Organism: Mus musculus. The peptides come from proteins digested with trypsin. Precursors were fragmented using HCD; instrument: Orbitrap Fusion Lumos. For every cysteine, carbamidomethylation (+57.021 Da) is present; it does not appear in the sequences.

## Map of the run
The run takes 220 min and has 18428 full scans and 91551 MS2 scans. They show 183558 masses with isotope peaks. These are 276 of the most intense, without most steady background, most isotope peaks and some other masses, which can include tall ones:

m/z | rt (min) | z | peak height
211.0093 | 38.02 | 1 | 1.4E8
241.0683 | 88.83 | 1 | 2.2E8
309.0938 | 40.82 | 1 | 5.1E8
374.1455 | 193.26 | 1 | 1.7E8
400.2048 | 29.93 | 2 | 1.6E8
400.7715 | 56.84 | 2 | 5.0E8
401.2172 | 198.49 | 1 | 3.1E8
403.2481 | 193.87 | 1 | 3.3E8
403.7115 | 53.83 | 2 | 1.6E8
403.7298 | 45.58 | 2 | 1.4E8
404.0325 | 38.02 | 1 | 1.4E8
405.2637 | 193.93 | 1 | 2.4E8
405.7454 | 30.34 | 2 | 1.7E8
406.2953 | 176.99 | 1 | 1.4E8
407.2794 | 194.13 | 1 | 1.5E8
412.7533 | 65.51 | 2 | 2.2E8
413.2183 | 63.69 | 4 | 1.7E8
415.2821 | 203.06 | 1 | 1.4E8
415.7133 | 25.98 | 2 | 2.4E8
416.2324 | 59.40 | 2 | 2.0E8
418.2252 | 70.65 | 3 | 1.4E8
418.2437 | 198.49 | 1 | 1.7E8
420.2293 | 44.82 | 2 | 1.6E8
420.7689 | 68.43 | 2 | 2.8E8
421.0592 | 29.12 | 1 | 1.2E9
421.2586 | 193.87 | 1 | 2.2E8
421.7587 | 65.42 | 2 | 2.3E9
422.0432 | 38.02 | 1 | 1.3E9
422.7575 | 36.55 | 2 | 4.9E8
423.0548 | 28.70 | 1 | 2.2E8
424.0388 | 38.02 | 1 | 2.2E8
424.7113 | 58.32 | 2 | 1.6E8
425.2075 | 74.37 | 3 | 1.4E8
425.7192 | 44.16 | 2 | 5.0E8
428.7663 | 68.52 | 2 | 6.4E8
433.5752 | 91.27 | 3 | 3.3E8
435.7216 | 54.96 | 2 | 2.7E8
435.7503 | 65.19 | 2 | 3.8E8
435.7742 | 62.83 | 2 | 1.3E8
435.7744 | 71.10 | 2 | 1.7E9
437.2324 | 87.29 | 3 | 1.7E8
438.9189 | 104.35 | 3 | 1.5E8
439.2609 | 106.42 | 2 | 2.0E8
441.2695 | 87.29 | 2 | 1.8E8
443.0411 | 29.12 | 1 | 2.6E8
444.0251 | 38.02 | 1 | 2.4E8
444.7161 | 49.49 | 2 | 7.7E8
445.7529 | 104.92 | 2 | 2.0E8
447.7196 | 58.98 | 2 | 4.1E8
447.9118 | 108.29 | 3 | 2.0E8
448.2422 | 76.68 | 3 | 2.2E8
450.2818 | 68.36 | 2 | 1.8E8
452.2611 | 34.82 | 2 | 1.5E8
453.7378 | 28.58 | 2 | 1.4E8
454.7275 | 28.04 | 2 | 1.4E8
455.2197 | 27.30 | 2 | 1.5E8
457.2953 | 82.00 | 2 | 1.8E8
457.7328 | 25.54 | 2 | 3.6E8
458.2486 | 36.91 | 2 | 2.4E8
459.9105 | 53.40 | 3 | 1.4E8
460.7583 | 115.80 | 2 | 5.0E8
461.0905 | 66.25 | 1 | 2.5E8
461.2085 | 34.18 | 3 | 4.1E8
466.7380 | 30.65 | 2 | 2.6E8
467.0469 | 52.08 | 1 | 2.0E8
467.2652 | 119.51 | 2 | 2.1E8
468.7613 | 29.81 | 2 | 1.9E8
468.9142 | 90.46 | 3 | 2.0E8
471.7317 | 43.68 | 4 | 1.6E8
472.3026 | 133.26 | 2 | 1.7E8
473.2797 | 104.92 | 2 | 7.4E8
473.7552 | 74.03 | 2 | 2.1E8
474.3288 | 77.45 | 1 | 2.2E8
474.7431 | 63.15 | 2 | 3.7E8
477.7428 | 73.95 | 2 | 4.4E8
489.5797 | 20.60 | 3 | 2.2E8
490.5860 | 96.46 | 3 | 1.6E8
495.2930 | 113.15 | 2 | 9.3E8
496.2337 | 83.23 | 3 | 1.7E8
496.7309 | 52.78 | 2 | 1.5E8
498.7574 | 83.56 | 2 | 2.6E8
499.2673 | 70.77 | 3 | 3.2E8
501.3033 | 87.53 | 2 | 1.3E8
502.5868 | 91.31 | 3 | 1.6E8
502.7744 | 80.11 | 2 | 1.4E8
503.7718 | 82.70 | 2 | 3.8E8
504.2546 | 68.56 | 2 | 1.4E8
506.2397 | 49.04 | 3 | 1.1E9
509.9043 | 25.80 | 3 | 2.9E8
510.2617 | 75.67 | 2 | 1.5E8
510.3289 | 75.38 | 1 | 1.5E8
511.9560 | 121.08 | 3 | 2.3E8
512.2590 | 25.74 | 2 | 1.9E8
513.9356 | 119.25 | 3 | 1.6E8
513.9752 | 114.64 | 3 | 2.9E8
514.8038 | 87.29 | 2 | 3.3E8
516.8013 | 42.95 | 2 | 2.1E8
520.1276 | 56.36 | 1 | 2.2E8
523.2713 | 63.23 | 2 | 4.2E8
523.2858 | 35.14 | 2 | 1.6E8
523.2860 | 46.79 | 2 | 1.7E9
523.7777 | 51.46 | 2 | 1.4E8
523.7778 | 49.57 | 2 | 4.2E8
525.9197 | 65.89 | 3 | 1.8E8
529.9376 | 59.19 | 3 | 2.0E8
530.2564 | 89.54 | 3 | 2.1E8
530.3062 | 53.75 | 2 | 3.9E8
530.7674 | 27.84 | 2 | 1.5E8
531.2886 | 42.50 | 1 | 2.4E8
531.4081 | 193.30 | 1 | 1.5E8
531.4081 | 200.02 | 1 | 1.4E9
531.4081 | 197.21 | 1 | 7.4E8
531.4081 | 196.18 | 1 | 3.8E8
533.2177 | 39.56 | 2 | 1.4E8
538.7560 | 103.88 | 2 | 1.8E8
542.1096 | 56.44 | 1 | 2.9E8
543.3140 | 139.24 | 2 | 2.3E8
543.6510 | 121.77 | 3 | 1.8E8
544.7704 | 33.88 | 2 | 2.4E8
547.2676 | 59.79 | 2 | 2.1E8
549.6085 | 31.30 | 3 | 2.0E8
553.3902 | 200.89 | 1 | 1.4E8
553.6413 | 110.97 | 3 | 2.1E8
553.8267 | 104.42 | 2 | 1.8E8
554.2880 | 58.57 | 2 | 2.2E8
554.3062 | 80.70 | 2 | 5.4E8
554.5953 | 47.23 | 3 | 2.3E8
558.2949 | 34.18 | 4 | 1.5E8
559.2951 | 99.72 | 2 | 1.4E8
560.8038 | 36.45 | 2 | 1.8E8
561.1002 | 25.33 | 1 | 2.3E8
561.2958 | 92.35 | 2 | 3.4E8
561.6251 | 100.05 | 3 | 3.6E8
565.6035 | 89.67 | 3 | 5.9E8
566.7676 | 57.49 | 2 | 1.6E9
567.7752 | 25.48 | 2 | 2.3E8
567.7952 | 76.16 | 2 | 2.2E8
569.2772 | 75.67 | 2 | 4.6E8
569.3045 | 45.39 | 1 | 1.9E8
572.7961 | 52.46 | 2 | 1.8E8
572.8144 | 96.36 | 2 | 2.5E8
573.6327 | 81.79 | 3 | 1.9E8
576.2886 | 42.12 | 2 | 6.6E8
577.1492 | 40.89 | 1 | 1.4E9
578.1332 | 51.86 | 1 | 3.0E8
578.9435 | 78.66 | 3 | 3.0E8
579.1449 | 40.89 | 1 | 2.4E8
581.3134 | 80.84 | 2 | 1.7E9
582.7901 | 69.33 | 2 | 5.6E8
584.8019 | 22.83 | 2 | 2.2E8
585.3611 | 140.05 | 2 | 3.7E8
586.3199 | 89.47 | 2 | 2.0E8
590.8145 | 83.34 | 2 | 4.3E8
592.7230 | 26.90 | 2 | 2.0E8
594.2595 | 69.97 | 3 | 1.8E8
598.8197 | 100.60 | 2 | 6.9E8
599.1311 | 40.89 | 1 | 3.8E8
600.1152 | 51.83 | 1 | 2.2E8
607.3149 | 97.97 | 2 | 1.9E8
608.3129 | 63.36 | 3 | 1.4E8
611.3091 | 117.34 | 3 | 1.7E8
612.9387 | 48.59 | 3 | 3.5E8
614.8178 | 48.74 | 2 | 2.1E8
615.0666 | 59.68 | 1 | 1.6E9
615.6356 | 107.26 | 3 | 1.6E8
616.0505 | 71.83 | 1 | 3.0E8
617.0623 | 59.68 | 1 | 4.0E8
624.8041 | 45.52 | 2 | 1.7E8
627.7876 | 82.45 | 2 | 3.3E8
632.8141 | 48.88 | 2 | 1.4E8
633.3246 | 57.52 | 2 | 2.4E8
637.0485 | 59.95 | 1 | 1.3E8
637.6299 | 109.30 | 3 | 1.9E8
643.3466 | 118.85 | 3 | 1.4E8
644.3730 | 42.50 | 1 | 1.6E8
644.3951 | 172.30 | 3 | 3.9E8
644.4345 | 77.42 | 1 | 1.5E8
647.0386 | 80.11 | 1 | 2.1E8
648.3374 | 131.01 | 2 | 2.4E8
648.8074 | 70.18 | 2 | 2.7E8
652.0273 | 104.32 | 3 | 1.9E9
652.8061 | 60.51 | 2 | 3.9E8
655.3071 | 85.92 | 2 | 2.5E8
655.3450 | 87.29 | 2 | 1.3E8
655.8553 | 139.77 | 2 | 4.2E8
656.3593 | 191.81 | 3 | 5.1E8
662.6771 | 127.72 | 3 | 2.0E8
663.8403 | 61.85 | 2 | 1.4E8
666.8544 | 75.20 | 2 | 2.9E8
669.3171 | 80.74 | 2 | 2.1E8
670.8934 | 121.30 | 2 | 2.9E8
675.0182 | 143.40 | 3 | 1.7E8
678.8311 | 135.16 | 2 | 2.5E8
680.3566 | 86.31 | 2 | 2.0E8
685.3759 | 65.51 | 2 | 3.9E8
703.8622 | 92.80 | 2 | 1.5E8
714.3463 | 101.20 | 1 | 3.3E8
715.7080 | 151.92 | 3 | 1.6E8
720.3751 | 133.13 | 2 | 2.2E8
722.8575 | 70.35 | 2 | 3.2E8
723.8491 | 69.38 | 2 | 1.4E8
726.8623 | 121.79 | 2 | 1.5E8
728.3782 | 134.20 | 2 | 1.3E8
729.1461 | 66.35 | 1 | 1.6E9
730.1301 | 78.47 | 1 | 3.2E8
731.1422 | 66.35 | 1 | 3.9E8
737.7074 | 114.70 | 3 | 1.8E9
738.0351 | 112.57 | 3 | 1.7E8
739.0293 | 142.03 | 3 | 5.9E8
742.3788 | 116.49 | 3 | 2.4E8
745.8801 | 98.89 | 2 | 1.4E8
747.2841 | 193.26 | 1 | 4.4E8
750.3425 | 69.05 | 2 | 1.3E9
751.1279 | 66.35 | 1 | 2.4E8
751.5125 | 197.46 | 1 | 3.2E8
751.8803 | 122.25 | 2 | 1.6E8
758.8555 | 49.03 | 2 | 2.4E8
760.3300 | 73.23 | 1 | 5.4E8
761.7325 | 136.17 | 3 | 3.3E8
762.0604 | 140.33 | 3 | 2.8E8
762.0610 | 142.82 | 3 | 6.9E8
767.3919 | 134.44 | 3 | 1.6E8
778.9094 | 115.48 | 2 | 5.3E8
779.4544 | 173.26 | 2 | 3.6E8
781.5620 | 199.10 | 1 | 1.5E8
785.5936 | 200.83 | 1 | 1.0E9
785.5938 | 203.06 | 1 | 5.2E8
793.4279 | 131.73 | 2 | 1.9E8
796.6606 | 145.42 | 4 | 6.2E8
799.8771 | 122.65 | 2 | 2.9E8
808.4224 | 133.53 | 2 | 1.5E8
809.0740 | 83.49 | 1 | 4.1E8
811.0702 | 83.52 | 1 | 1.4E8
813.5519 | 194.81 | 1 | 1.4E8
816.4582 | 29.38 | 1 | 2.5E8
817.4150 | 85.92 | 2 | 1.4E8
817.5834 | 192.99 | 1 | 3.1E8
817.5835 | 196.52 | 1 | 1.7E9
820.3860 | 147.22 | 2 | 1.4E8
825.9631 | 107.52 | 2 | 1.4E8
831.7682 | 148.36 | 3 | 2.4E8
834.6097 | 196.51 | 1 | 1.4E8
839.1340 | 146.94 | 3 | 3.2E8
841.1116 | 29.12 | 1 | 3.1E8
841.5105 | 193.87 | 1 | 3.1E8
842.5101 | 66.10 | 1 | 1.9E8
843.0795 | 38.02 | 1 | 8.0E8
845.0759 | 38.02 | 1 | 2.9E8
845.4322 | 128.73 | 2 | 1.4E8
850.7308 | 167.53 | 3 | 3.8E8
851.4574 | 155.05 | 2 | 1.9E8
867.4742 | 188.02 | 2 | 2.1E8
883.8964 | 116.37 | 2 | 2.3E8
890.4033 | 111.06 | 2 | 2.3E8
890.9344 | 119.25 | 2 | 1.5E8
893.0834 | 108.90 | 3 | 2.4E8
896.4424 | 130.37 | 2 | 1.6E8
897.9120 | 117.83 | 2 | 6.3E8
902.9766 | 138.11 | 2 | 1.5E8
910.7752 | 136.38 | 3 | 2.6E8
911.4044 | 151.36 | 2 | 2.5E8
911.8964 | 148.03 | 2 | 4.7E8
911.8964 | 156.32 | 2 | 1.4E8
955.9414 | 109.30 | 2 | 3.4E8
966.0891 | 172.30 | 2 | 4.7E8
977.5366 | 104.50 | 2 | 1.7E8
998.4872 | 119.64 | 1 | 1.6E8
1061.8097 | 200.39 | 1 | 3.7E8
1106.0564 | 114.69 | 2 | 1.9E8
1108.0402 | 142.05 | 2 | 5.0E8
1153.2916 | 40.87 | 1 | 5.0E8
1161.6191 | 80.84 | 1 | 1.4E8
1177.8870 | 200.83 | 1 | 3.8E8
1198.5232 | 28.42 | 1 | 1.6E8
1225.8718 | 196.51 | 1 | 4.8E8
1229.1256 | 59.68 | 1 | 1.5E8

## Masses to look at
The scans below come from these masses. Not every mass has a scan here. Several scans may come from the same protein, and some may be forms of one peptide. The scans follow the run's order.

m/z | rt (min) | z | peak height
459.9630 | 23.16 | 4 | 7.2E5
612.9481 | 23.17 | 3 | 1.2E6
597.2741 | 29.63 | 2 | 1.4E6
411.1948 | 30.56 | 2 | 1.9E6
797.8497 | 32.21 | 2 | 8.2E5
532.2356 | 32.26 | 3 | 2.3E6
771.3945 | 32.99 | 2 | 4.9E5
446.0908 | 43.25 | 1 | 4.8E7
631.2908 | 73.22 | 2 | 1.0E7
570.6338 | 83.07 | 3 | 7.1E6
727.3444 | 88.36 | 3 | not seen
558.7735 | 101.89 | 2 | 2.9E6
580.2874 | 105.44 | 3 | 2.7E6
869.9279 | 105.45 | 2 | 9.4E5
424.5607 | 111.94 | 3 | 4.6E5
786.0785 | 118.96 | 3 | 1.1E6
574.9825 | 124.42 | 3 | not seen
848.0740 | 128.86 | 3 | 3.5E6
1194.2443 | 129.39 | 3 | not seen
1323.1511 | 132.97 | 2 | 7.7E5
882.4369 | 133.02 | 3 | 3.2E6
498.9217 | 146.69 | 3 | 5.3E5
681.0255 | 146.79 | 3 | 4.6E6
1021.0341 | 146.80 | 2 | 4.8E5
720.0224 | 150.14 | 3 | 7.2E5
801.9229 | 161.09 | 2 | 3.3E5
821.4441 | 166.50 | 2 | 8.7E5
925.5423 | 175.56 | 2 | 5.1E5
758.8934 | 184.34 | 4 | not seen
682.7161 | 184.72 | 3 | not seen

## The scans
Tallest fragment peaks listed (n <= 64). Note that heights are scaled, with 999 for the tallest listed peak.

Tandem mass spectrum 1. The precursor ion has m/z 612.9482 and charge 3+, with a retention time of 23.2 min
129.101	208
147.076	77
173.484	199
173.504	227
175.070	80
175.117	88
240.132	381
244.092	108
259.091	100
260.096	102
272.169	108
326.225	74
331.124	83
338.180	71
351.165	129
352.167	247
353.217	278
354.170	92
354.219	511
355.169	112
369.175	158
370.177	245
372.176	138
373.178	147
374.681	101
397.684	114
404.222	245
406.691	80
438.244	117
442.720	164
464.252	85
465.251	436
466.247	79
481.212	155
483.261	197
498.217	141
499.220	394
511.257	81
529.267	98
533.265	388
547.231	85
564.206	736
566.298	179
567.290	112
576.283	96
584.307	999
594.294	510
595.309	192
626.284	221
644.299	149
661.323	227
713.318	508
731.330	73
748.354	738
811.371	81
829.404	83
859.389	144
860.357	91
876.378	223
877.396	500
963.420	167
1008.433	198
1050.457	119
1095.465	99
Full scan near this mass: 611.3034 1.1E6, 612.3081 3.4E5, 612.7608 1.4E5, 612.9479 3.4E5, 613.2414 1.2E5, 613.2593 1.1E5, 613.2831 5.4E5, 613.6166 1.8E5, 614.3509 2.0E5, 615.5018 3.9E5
Peptide candidates:
#1 NKHFNTSMESQETQR (confidence 99%)
Source protein: Immunity-related GTPase family M protein 2 (Irgm2, A0A140LIF8)
Identified fragments: y1 (175.117), y6^2+ (374.681), y3 (404.222), y4 (533.265), y5-NH3 (644.299), y5 (661.323), y6-NH3 (731.330), y6 (748.354), y7-H2O (859.389), y7 (877.396), y8 (1008.433), y9 (1095.465)

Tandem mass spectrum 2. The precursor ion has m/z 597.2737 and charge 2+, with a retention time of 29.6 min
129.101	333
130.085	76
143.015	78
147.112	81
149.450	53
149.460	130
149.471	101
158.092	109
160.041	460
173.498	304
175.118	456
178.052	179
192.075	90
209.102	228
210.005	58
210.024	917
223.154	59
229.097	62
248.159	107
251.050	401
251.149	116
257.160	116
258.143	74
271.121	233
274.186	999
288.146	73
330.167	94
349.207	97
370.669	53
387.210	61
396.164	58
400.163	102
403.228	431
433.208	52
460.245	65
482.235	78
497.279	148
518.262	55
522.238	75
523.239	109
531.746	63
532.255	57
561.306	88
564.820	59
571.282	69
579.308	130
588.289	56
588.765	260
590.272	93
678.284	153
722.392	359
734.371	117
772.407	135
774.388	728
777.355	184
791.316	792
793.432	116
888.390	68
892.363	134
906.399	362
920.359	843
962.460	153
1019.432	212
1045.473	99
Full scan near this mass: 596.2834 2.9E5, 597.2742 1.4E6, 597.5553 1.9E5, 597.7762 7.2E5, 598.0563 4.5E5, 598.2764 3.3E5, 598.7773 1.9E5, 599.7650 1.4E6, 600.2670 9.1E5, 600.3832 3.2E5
Peptide candidates:
#1 MREVCDEVR (confidence 99%)
Source protein: Serine hydroxymethyltransferase, mitochondrial (Shmt2, Q9CZN7)
Identified fragments: y1-NH3 (158.092), y1 (175.118), y2-NH3 (257.160), b2-NH3 (271.121), y2 (274.186), b2 (288.146), b6^2+ (396.164), b3-NH3 (400.163), y3 (403.228), y4 (518.262), y8-NH3^2+ (523.239), y8^2+ (531.746), precursor-NH3^2+ (588.765), y5 (678.284), y6 (777.355), b6 (791.316), y7-H2O (888.390), a7 (892.363), y7 (906.399), b7 (920.359), b8 (1019.432), y8-NH3 (1045.473)

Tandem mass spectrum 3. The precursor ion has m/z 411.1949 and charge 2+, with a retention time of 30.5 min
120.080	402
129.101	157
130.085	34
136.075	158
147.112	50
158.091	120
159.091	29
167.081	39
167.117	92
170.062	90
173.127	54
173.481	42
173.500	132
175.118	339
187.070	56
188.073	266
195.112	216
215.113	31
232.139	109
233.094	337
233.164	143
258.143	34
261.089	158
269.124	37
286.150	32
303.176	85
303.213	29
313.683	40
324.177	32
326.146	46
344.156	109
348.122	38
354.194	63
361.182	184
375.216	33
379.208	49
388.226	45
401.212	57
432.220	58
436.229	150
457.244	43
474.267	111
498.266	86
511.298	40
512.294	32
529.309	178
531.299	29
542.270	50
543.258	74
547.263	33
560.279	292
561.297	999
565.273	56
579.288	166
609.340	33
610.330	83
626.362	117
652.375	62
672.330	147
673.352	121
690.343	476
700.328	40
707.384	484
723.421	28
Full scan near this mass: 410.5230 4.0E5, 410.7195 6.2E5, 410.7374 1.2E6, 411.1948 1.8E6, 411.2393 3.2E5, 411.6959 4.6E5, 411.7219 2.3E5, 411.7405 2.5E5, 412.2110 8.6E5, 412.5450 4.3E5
Peptide candidates:
#1 MESLGER (confidence 99%)
Source protein: Isoform 2 of Glutaminase kidney isoform, mitochondrial (Gls, D3Z7P3-2)
Identified fragments: y1-NH3 (158.091), y1 (175.118), a2 (233.094), internal SLG (258.143), b2 (261.089), y2-H2O (286.150), y3-NH3 (344.156), b3 (348.122), y3 (361.182), y4-NH3 (457.244), y4 (474.267), y5 (561.297), y6-H2O (672.330), y6 (690.343)

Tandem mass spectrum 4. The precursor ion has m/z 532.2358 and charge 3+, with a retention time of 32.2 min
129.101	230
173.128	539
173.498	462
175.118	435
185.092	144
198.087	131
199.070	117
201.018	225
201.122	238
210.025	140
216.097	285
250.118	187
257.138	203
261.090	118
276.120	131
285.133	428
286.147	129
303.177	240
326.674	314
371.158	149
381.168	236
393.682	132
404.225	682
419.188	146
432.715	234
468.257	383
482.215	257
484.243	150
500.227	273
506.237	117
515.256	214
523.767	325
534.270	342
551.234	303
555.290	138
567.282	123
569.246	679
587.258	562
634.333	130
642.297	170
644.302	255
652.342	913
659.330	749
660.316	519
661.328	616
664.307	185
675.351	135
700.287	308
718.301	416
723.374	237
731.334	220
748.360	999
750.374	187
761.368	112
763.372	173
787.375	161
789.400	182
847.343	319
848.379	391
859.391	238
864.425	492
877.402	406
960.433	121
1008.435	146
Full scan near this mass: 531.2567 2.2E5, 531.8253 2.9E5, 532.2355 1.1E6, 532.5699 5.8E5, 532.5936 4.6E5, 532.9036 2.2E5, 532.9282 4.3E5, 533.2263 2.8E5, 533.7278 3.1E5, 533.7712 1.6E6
Against scan 1, the neutral mass is about 242.14 Da lighter. The peaks in common include scan 1's y1, y3, y5, y6, y7 and y8.
Peptide candidates:
#1 HFNTSMESQETQR (confidence 99%)
Source protein: Immunity-related GTPase family M protein 2 (Irgm2, A0A140LIF8)
Identified fragments: y1 (175.118), internal NT-H2O (198.087), internal NT (216.097), a2 (257.138), internal ME (261.090), b2 (285.133), y2-NH3 (286.147), y2 (303.177), b3-H2O (381.168), y3 (404.225), b4-H2O (482.215), b4 (500.227), y4-H2O (515.256), b5-H2O (569.246), b5 (587.258), y5-NH3 (644.302), y5 (661.328), b6-H2O (700.287), b6 (718.301), y6-NH3 (731.334), y6 (748.360), b7 (847.343), y7-H2O (859.391), y7 (877.402), y8 (1008.435)

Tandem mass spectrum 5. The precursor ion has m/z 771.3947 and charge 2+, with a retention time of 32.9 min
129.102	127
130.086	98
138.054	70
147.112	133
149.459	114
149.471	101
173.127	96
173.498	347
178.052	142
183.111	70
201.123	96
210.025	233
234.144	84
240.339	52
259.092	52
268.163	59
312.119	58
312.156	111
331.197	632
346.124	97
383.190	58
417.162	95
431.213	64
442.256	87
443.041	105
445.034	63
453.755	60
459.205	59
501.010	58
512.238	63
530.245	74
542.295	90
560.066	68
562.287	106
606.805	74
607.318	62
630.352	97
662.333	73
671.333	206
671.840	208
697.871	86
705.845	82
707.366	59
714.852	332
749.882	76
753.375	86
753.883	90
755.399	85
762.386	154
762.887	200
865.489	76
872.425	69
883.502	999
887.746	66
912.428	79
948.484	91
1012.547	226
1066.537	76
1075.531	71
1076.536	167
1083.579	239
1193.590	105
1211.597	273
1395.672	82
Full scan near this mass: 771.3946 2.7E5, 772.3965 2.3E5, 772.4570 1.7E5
Peptide candidates:
#1 LSEEAEPRPTTPSK (confidence 99%)
Source protein: Serine/threonine-protein kinase 10 (Stk10, O55098)
Identified fragments: y1-H2O (129.102), y1-NH3 (130.086), y1 (147.112), a2 (173.127), b2-H2O (183.111), b2 (201.123), y2 (234.144), internal EE (259.092), b3-H2O (312.156), y3 (331.197), internal SEE (346.124), internal SEEA (417.162), a4 (431.213), y8^2+ (442.256), b4 (459.205), b5-H2O (512.238), b5 (530.245), y10^2+ (542.295), y11^2+ (606.805), y6 (630.352), y12-H2O^2+ (662.333), y12^2+ (671.333), y12^2+ isotope (671.840), y13-H2O^2+ (705.845), y13^2+ (714.852), precursor-H2O^2+ (762.386), precursor-NH3^2+ (762.887), y8-H2O (865.489), y8 (883.502), b8 (912.428), y9 (1012.547), y10-NH3 (1066.537), y10 (1083.579), b11-H2O (1193.590), b11 (1211.597), b13 (1395.672)

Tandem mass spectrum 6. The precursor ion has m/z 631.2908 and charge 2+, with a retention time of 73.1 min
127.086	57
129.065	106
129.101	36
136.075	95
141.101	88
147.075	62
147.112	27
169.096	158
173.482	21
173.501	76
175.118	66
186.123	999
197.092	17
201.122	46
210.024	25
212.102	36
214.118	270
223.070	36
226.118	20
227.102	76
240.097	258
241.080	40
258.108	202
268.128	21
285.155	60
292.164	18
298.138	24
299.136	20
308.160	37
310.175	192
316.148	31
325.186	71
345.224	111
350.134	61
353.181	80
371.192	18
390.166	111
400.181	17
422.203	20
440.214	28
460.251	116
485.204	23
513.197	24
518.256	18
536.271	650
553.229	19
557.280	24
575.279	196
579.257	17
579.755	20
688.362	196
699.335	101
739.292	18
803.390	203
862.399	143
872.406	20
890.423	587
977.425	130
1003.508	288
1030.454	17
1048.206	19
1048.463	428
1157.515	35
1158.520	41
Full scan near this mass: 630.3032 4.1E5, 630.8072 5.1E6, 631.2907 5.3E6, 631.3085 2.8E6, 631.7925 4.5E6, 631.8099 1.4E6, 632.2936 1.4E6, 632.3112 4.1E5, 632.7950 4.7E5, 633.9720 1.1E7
Peptide candidates:
#1 NVADYYPEYK (confidence 99%)
Source protein: V-type proton ATPase subunit d 1 (Atp6v0d1, P51863)
Identified fragments: y1-H2O (129.101), immonium Y (136.075), y1 (147.112), a2 (186.123), b2-NH3 (197.092), b2 (214.118), internal PE (227.102), b3-NH3 (268.128), b3 (285.155), y2-H2O (292.164), y2 (310.175), internal ADY (350.134), internal YPE (390.166), b4 (400.181), internal ADYY (513.197), y4-H2O (518.256), y4 (536.271), internal YYPE (553.229), y5 (699.335), y6 (862.399), y7 (977.425), y8-H2O (1030.454), y8 (1048.463)
Probably co-isolated: EQISDIDDAVR/2 at m/z 630.81, with y1 (175.118), b2 (258.108), y3 (345.224), b3 (371.192), y4 (460.251), y5 (575.279), y6 (688.362), y7 (803.390), y8 (890.423), y9 (1003.508)

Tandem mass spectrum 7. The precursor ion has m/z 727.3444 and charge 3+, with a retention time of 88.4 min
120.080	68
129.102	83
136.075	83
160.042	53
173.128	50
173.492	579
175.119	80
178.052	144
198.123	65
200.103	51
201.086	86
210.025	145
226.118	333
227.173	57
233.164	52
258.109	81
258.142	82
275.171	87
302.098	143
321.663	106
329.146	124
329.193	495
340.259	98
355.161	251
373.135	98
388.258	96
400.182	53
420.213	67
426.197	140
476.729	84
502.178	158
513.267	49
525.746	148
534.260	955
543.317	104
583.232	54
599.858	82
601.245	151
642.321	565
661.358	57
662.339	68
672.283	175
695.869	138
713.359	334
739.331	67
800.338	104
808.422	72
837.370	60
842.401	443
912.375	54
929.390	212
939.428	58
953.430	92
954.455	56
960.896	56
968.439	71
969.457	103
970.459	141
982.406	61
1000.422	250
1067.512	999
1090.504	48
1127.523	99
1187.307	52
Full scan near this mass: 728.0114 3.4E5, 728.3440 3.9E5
Peptide candidates:
#1 DGEAEVAQEAIPQEAPTDGPR (confidence 99%)
Source protein: EH domain-binding protein 1-like protein 1 (Ehbp1l1, Q99MS7)
Identified fragments: y1 (175.119), internal PQ-CO (198.123), internal AQ (200.103), internal EA (201.086), internal PQ (226.118), internal QE (258.109), b3 (302.098), y6^2+ (321.663), internal AQE (329.146), y3 (329.193), internal PQE (355.161), b4 (373.135), internal AQEA (400.182), internal PQEA (426.197), y9-H2O^2+ (476.729), b5 (502.178), y10-NH3^2+ (525.746), y10^2+ (534.260), b6-H2O (583.232), b6 (601.245), y6 (642.321), b7 (672.283), y7 (713.359), b8 (800.338), y8 (842.401), b9 (929.390), y9-NH3 (953.430), y9 (970.459), b10-H2O (982.406), b10 (1000.422), y10 (1067.512), precursor^2+ (1090.504)

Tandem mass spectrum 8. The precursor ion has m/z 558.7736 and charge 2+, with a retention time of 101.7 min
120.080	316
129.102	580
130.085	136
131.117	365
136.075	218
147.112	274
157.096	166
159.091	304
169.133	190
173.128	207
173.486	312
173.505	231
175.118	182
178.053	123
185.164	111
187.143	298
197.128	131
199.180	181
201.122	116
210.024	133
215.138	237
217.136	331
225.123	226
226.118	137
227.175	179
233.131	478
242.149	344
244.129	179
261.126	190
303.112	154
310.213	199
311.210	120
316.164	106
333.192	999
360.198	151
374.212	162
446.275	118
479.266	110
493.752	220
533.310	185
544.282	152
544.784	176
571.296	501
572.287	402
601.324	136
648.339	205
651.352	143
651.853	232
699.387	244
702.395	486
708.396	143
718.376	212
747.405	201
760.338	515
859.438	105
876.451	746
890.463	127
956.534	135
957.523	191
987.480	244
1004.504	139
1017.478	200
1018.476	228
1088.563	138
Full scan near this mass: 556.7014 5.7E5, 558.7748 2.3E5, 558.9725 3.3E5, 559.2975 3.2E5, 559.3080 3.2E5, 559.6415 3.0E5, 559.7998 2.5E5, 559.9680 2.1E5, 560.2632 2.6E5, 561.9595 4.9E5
Peptide candidates:
#1 VGSIGFDYMK (confidence 99%)
Source protein: Immunity-related GTPase family M protein 2 (Irgm2, A0A140LIF8)
Identified fragments: immonium F (120.080), a2 (129.102), y1-NH3 (130.085), immonium Y (136.075), y1 (147.112), b2 (157.096), b3-H2O (226.118), b3 (244.129), y2-NH3 (261.126), y6 (760.338), y9 (1017.478), y9 isotope (1018.476)
Probably co-isolated: M[Oxidation]LITIMGTVKPNANR/3 at m/z 558.97, with y1 (175.118), y3 (360.198), b3 (374.212), y5 (571.296), y6 (699.387)

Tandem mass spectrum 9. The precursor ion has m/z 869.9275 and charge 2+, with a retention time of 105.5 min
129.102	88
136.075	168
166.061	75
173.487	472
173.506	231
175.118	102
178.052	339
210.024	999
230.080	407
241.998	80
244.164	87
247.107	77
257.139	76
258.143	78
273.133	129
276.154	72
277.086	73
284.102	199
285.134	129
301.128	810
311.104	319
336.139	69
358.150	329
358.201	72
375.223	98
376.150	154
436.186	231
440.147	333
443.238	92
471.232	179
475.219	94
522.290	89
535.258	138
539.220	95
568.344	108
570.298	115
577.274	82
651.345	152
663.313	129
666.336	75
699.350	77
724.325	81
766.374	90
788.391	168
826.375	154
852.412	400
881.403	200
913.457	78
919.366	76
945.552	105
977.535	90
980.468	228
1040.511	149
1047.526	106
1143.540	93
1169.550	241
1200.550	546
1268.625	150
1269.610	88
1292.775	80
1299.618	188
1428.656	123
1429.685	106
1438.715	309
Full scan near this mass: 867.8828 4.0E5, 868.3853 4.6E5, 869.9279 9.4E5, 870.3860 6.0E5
Peptide candidates:
#1 YHGLVETLYQVCEK (confidence 99%)
Source protein: Immunity-related GTPase family M protein 2 (Irgm2, A0A140LIF8)
Identified fragments: y1-H2O (129.102), immonium Y (136.075), y2-H2O (258.143), a2 (273.133), y2 (276.154), b2 (301.128), b3 (358.150), y3 (436.186), a4 (443.238), b4 (471.232), y4 (535.258), b5 (570.298), y5 (663.313), b6 (699.350), y13^2+ (788.391), y6 (826.375), y8 (1040.511), y9 (1169.550), y10 (1268.625), y12 (1438.715)
Probably co-isolated: YM[Oxidation]EVGYVDDTEFVR/2 at m/z 869.89, with y1 (175.118), b2 (311.104), b3 (440.147), b4 (539.220), y5 (651.345), y6 (766.374), y7 (881.403), y8 (980.468), y10 (1200.550), y11 (1299.618), y12 (1428.656)

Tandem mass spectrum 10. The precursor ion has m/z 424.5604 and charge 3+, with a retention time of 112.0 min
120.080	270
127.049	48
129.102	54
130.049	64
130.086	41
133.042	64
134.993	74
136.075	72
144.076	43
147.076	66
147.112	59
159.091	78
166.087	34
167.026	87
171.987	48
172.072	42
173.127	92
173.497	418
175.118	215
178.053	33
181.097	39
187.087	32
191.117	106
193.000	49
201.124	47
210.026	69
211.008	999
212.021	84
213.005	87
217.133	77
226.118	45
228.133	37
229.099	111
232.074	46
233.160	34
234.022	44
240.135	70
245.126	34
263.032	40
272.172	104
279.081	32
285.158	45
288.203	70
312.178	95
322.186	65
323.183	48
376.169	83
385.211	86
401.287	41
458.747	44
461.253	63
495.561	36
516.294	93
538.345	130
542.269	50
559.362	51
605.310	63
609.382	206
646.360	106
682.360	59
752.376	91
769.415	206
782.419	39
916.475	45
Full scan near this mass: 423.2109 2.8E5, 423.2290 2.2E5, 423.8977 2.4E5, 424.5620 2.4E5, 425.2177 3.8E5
Peptide candidates:
#1 NGLAFCAILHR (confidence 99%)
Source protein: EH domain-binding protein 1-like protein 1 (Ehbp1l1, Q99MS7)
Identified fragments: immonium F (120.080), immonium C(cam) (133.042), a2 (144.076), b2 (172.072), y1 (175.118), b3 (285.158), y2 (312.178), y6^2+ (385.211), y7^2+ (458.747), y4 (538.345), y5 (609.382), y6-NH3 (752.376), y6 (769.415), y7 (916.475)

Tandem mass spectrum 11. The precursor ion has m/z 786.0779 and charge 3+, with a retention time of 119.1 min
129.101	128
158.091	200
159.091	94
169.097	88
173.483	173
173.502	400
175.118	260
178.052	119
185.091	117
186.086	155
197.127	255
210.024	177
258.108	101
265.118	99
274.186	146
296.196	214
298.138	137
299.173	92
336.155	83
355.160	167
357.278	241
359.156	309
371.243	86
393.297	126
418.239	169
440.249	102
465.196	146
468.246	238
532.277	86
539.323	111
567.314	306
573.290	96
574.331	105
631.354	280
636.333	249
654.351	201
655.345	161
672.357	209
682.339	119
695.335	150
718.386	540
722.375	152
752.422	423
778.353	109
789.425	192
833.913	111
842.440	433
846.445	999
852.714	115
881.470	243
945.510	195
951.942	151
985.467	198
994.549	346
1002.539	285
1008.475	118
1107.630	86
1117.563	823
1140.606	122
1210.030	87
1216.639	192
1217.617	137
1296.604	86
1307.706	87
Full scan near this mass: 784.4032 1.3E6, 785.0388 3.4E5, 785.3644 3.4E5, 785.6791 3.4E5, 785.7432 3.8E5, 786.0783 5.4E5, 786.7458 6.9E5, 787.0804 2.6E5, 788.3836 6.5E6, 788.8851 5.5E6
Peptide candidates:
#1 SSTTPVVPAEGLVN[Deamidated]GVGASGGVSGVR at M+1 (confidence 90%)
Source protein: a variant or close relative of EH domain-binding protein 1-like protein 1 (Ehbp1l1, Q99MS7)
Identified fragments: y1-NH3 (158.091), internal PA (169.097), y1 (175.118), internal PV (197.127), b3-H2O (258.108), y2 (274.186), internal PVV (296.196), internal PAE (298.138), internal PAEG (355.160), b4-H2O (359.156), y4 (418.239), internal PAEGL (468.246), internal PAEGLV (567.314), b6 (573.290), y6 (574.331), y7 (631.354), b7-H2O (654.351), b7 (672.357), y8 (718.386), y9 (789.425), y19-NH3^2+ (833.913), y19^2+ (842.440), y10 (846.445), y11 (945.510), y12 (1002.539), y13 (1117.563), y14 (1216.639)

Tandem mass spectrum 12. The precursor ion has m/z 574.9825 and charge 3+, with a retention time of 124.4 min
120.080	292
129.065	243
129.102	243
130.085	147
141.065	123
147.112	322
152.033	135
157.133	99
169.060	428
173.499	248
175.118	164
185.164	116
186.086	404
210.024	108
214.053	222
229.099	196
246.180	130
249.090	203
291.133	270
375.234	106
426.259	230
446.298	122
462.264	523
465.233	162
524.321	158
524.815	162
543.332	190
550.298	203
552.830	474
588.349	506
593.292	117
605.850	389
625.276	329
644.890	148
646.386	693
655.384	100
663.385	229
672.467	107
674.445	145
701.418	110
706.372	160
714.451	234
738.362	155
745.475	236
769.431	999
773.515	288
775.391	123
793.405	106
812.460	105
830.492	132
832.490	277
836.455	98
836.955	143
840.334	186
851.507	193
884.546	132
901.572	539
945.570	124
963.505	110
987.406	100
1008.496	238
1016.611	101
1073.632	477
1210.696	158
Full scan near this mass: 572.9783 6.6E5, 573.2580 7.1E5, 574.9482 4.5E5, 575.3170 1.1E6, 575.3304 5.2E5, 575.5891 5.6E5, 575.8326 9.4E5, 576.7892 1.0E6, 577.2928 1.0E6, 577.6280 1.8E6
Peptide candidates:
#1 GQPMVHGALSVALSSIR (confidence 99%)
Source protein: Tyrosine-protein phosphatase non-receptor type 23 (Ptpn23, Q6PB44)
Identified fragments: b2-NH3 (169.060), y1 (175.118), b2 (186.086), y3 (375.234), y4 (462.264), y12^2+ (605.850), y6 (646.386), y13^2+ (655.384), y15^2+ (769.431), y8 (832.490), y9 (945.570), y10 (1016.611), y11 (1073.632), y12 (1210.696)

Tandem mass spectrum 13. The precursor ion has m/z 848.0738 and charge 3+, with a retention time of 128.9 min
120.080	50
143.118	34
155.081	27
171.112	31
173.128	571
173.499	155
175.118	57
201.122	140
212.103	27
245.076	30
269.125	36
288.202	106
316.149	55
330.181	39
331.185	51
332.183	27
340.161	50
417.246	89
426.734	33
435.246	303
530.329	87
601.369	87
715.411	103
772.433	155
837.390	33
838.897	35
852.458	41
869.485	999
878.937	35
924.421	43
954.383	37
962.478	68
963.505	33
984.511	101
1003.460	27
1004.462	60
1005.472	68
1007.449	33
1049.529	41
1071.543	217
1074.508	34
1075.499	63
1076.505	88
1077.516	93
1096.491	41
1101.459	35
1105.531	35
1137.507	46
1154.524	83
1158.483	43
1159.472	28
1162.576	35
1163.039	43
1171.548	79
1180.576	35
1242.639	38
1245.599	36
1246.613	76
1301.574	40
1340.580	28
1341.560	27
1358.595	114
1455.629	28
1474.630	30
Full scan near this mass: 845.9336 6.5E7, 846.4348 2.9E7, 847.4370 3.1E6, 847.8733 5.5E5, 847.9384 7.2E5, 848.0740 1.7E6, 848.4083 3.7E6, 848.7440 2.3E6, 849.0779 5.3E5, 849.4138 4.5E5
Peptide candidates:
#1 SIDEDNLHTEFGISDPGNAIEIR (confidence 99%)
Source protein: Immunity-related GTPase family M protein 2 (Irgm2, A0A140LIF8)
Identified fragments: immonium F (120.080), internal GI-CO (143.118), internal PG (155.081), internal GI (171.112), a2 (173.128), y1 (175.118), b2 (201.122), internal DE (245.076), internal PGN (269.125), y2 (288.202), b3 (316.149), internal PGNA (340.161), y3 (417.246), y8-NH3^2+ (426.734), y8^2+ (435.246), y4 (530.329), y5 (601.369), y6 (715.411), y7 (772.433), y8-NH3 (852.458), y8 (869.485), y9 (984.511), b9-H2O (1007.449), y10 (1071.543), y20-NH3^2+ (1105.531), y21-NH3^2+ (1163.039), y21^2+ (1171.548), b11 (1301.574), b12-H2O (1340.580), b12-NH3 (1341.560), b12 (1358.595)

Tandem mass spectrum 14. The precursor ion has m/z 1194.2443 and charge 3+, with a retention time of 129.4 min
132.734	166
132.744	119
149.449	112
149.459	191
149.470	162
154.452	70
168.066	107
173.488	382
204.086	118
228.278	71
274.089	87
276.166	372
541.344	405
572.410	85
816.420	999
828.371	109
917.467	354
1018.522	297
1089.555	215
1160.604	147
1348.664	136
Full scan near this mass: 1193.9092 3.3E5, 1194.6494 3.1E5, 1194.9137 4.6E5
Peptide candidates: unidentified

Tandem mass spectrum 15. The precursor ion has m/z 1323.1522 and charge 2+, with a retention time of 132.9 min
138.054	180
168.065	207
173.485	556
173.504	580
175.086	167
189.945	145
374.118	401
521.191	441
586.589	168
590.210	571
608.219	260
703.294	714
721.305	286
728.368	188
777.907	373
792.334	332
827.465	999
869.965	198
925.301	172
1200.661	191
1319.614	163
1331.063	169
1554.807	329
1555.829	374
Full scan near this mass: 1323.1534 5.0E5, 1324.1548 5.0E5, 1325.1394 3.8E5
Peptide candidates:
#1 [Acetyl]-SDEFSLADALPEQSSAKPPAVTNTK (confidence 90%)
Source protein: MAPK-interacting and spindle-stabilizing protein-like (Mapk1ip1l, Q8BH93)
Identified fragments: b3 (374.118), b4 (521.191), b5-H2O (590.210), b5 (608.219), b6-H2O (703.294), b6 (721.305), y15^2+ (777.907), b7 (792.334), y8 (827.465), y17^2+ (869.965), y12 (1200.661), y15 (1554.807)

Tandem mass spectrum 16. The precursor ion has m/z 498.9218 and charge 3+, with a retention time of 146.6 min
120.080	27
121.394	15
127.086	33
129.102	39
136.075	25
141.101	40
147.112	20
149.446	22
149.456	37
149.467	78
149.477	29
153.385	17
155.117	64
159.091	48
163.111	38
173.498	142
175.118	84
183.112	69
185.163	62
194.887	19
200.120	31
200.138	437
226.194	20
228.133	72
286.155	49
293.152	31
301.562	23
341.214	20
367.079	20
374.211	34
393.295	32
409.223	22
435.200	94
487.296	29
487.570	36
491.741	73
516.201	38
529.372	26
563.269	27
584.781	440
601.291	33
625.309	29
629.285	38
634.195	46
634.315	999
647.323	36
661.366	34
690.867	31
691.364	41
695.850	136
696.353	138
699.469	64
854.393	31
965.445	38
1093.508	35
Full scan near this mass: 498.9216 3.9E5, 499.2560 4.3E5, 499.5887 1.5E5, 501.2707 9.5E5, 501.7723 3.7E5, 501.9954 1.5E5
Peptide candidates:
#1 NIVWIAECIAQR with a sodium ion in place of a proton (+21.982 Da); the site is not settled (confidence 90%)
Source protein: V-type proton ATPase subunit d 1 (Atp6v0d1, P51863)
Identified fragments: immonium W (159.091), y1 (175.118), a2 (200.138), b2 (228.133), y2-NH3 (286.155), y3 (374.211), y7^2+ (435.200), y4 (487.296), y8^2+ (491.741), y9^2+ (584.781), y10-H2O^2+ (625.309), y10^2+ (634.315), y5 (647.323), y11^2+ (690.867), y11^2+ isotope (691.364), y8-NH3 (965.445)

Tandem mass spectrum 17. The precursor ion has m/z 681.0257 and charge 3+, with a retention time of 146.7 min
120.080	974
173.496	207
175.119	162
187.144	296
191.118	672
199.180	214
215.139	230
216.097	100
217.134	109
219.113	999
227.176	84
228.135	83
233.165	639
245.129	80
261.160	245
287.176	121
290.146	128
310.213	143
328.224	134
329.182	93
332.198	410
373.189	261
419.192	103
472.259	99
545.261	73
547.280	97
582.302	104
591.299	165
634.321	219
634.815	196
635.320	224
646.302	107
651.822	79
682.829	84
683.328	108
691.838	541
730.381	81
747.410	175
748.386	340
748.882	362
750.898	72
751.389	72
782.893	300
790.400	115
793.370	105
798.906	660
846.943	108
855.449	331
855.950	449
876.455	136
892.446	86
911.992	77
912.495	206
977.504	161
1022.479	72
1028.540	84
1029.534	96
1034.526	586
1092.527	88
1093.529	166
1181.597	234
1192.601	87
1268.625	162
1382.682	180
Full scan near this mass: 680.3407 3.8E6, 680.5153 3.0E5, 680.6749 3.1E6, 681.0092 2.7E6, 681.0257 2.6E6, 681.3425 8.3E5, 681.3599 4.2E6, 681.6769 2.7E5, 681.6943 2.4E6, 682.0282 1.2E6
Peptide candidates:
#1 AFIITINSFGTELSKEDR (confidence 99%)
Source protein: V-type proton ATPase subunit d 1 (Atp6v0d1, P51863)
Identified fragments: immonium F (120.080), y1 (175.119), a2 (191.118), b2 (219.113), internal II (227.176), internal IN (228.135), y2 (290.146), internal IIT-H2O (310.213), internal IIT (328.224), b3 (332.198), y3 (419.192), y4 (547.280), y10-H2O^2+ (582.302), y10^2+ (591.299), y5 (634.321), y11^2+ (634.815), y11^2+ isotope (635.320), y12-H2O^2+ (682.829), y12-NH3^2+ (683.328), y12^2+ (691.838), y6-NH3 (730.381), y6 (747.410), y13^2+ (748.386), y13^2+ isotope (748.882), y14-NH3^2+ (790.400), y14^2+ (798.906), y15-NH3^2+ (846.943), y15^2+ (855.449), y15^2+ isotope (855.950), y7 (876.455), y16^2+ (911.992), y8 (977.504), y9 (1034.526), y10 (1181.597), y11 (1268.625), y12 (1382.682)
Probably co-isolated: FLSQPFQVAEVFTGHM[Oxidation]GK/3 at m/z 680.34, with y6 (646.302), y7 (793.370), y8 (892.446), y10 (1092.527)

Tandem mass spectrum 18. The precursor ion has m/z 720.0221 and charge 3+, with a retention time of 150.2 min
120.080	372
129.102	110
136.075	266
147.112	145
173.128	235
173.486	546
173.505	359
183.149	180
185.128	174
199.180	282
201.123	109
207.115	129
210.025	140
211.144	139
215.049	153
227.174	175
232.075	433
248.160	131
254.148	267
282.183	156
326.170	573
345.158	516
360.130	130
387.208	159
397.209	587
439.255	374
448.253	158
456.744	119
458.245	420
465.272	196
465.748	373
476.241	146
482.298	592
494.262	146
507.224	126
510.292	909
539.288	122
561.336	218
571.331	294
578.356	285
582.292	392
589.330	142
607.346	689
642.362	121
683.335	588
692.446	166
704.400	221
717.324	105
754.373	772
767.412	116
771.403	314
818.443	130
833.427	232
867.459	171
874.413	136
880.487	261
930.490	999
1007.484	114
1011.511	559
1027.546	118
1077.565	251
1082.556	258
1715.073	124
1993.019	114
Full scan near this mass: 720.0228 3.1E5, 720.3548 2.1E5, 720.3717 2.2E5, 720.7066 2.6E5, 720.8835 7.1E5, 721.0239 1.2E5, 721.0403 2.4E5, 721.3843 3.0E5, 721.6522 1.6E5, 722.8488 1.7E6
Peptide candidates:
#1 ACLLIAEMSSAGSLATGNYTK (confidence 99%)
Source protein: Uridine 5'-monophosphate synthase (Umps, P13439)
Identified fragments: y1-H2O (129.102), immonium Y (136.075), y1 (147.112), b2 (232.075), y2 (248.160), b3 (345.158), internal CLL (387.208), b4 (458.245), b5 (571.331), y5 (582.292), b6 (642.362), y6 (683.335), y7 (754.373), b7 (771.403), y8 (867.459), y10 (1011.511), y11 (1082.556)

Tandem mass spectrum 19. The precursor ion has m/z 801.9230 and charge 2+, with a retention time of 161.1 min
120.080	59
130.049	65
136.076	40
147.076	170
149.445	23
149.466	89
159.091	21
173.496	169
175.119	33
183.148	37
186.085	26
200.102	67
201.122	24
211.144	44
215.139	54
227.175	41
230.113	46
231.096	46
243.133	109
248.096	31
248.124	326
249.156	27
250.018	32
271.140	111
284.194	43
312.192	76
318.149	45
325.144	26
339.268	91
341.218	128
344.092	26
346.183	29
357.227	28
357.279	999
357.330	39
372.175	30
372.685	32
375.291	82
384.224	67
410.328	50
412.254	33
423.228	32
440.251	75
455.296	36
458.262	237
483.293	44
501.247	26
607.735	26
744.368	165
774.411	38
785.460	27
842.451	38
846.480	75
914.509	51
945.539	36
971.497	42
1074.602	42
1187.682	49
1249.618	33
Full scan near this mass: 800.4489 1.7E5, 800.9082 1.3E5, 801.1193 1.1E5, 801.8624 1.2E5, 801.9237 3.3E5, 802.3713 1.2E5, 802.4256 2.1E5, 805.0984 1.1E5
Peptide candidates:
#1 AQALVQYLEEPLTQ (confidence 99%)
Source protein: Ragulator complex protein LAMTOR2 (Lamtor2, Q9JHS3)
Identified fragments: y1-NH3 (130.049), immonium Y (136.076), y1 (147.076), b2 (200.102), y2-H2O (230.113), y2-NH3 (231.096), y2 (248.124), b3 (271.140), internal ALV (284.194), internal PLT (312.192), internal LVQ (341.218), internal LEE (372.175), b4 (384.224), internal QALV (412.254), y4-H2O (440.251), a5 (455.296), y4 (458.262), b5 (483.293), b7 (774.411)

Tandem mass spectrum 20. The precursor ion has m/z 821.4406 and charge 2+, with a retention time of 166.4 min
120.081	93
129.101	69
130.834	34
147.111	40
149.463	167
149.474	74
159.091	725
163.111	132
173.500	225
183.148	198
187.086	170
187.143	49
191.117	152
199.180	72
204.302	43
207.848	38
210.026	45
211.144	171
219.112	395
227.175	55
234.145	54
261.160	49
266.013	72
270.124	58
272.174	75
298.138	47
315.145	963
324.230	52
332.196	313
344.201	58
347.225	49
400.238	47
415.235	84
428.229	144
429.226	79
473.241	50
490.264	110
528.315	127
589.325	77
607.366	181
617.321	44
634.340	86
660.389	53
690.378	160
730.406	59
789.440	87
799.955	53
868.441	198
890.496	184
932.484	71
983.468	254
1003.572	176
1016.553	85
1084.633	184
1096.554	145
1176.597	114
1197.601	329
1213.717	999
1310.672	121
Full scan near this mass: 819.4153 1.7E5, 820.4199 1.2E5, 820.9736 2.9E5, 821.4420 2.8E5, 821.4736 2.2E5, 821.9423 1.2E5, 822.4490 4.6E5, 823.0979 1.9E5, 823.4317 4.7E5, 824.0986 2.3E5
Peptide candidates:
#1 AFIITIN[Deamidated]SFGTELSK (confidence 99%)
Source protein: V-type proton ATPase subunit d 1 (Atp6v0d1, P51863)
Identified fragments: immonium F (120.081), y1-H2O (129.101), y1 (147.111), a2 (191.117), b2 (219.112), y2 (234.145), b3 (332.196), y3 (347.225), b5-H2O (528.315), y6-NH3 (617.321), y6 (634.340), y8 (868.441), y9 (983.468), y10 (1096.554), y11 (1197.601), y12 (1310.672)

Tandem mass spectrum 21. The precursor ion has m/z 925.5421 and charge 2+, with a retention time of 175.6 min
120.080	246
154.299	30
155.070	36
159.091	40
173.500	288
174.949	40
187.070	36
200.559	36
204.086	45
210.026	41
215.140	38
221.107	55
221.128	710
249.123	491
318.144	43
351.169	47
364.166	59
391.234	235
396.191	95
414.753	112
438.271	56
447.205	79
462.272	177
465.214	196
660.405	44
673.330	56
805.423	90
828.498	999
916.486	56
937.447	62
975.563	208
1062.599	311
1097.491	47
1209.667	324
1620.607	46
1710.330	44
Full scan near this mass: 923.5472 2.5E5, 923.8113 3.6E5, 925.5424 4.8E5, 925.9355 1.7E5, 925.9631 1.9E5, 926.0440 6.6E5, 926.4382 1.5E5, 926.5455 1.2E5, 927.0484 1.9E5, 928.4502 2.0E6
Peptide candidates: no reliable match

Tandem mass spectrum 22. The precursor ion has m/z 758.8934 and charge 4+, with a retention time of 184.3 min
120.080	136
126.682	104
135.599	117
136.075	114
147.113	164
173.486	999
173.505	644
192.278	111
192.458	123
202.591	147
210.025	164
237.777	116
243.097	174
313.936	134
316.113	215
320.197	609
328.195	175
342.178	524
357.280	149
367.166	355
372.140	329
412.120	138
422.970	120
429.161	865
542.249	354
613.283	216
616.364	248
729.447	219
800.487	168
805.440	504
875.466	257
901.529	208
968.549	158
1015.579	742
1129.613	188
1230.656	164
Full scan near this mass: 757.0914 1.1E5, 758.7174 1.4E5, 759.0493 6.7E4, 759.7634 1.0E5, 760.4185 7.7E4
Peptide candidates: unassigned

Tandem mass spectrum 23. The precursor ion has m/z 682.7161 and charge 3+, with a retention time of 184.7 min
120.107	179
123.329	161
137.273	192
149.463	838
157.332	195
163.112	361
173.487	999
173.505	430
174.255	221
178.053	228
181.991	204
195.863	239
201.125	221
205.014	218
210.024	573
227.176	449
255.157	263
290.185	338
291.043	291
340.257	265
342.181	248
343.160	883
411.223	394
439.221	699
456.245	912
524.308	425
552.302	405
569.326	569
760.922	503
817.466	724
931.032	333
Peptide candidates: no peptide assigned

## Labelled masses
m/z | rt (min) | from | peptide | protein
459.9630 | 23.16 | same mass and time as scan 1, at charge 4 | NKHFNTSMESQETQR | Irgm2
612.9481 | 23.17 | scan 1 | NKHFNTSMESQETQR | Irgm2
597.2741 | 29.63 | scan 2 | MREVCDEVR | Shmt2
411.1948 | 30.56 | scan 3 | MESLGER | Gls
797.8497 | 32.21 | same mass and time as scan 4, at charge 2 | HFNTSMESQETQR | Irgm2
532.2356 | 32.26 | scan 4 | HFNTSMESQETQR | Irgm2
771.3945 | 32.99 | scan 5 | LSEEAEPRPTTPSK | Stk10
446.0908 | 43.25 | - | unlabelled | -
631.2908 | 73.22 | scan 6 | NVADYYPEYK | Atp6v0d1
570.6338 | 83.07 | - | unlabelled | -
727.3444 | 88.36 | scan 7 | DGEAEVAQEAIPQEAPTDGPR | Ehbp1l1
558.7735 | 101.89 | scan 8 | VGSIGFDYMK | Irgm2
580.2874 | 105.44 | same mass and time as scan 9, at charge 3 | YHGLVETLYQVCEK | Irgm2
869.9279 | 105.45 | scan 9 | YHGLVETLYQVCEK | Irgm2
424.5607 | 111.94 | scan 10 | NGLAFCAILHR | Ehbp1l1
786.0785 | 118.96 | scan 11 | SSTTPVVPAEGLVN[Deamidated]GVGASGGVSGVR at M+1 | a variant or close relative of Ehbp1l1
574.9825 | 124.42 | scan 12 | GQPMVHGALSVALSSIR | Ptpn23
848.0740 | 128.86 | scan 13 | SIDEDNLHTEFGISDPGNAIEIR | Irgm2
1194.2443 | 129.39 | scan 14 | unlabelled | -
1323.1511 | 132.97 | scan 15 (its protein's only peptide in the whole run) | [Acetyl]-SDEFSLADALPEQSSAKPPAVTNTK | Mapk1ip1l (rests on one peptide)
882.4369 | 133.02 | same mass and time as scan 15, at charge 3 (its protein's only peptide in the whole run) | [Acetyl]-SDEFSLADALPEQSSAKPPAVTNTK | Mapk1ip1l (rests on one peptide)
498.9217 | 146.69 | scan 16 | NIVWIAECIAQR and a sodium ion in place of a proton (+21.982 Da), position not fixed by the fragments | Atp6v0d1
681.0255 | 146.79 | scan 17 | AFIITINSFGTELSKEDR | Atp6v0d1
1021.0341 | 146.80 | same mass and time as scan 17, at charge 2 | AFIITINSFGTELSKEDR | Atp6v0d1
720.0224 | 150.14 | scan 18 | ACLLIAEMSSAGSLATGNYTK | Umps
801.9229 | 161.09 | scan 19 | AQALVQYLEEPLTQ | Lamtor2
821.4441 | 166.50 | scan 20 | AFIITIN[Deamidated]SFGTELSK | Atp6v0d1
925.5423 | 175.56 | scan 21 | unlabelled | -
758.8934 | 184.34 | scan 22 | unlabelled | -
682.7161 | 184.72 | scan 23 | unlabelled | -

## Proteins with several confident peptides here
- Scans 1, 4, 8, 9 and 13: 5 peptides of Immunity-related GTPase family M protein 2 (Irgm2, A0A140LIF8). These scans cover residues 245-258, 270-292, 315-329 and 347-356 of its 395 residues.
- Scans 6, 16, 17 and 20: 4 peptides of V-type proton ATPase subunit d 1 (Atp6v0d1, P51863). These scans cover residues 220-237, 266-275 and 328-339 of its 351 residues.
- Scans 7, 10 and 11: 3 peptides of EH domain-binding protein 1-like protein 1 (Ehbp1l1, Q99MS7) or of its close relatives.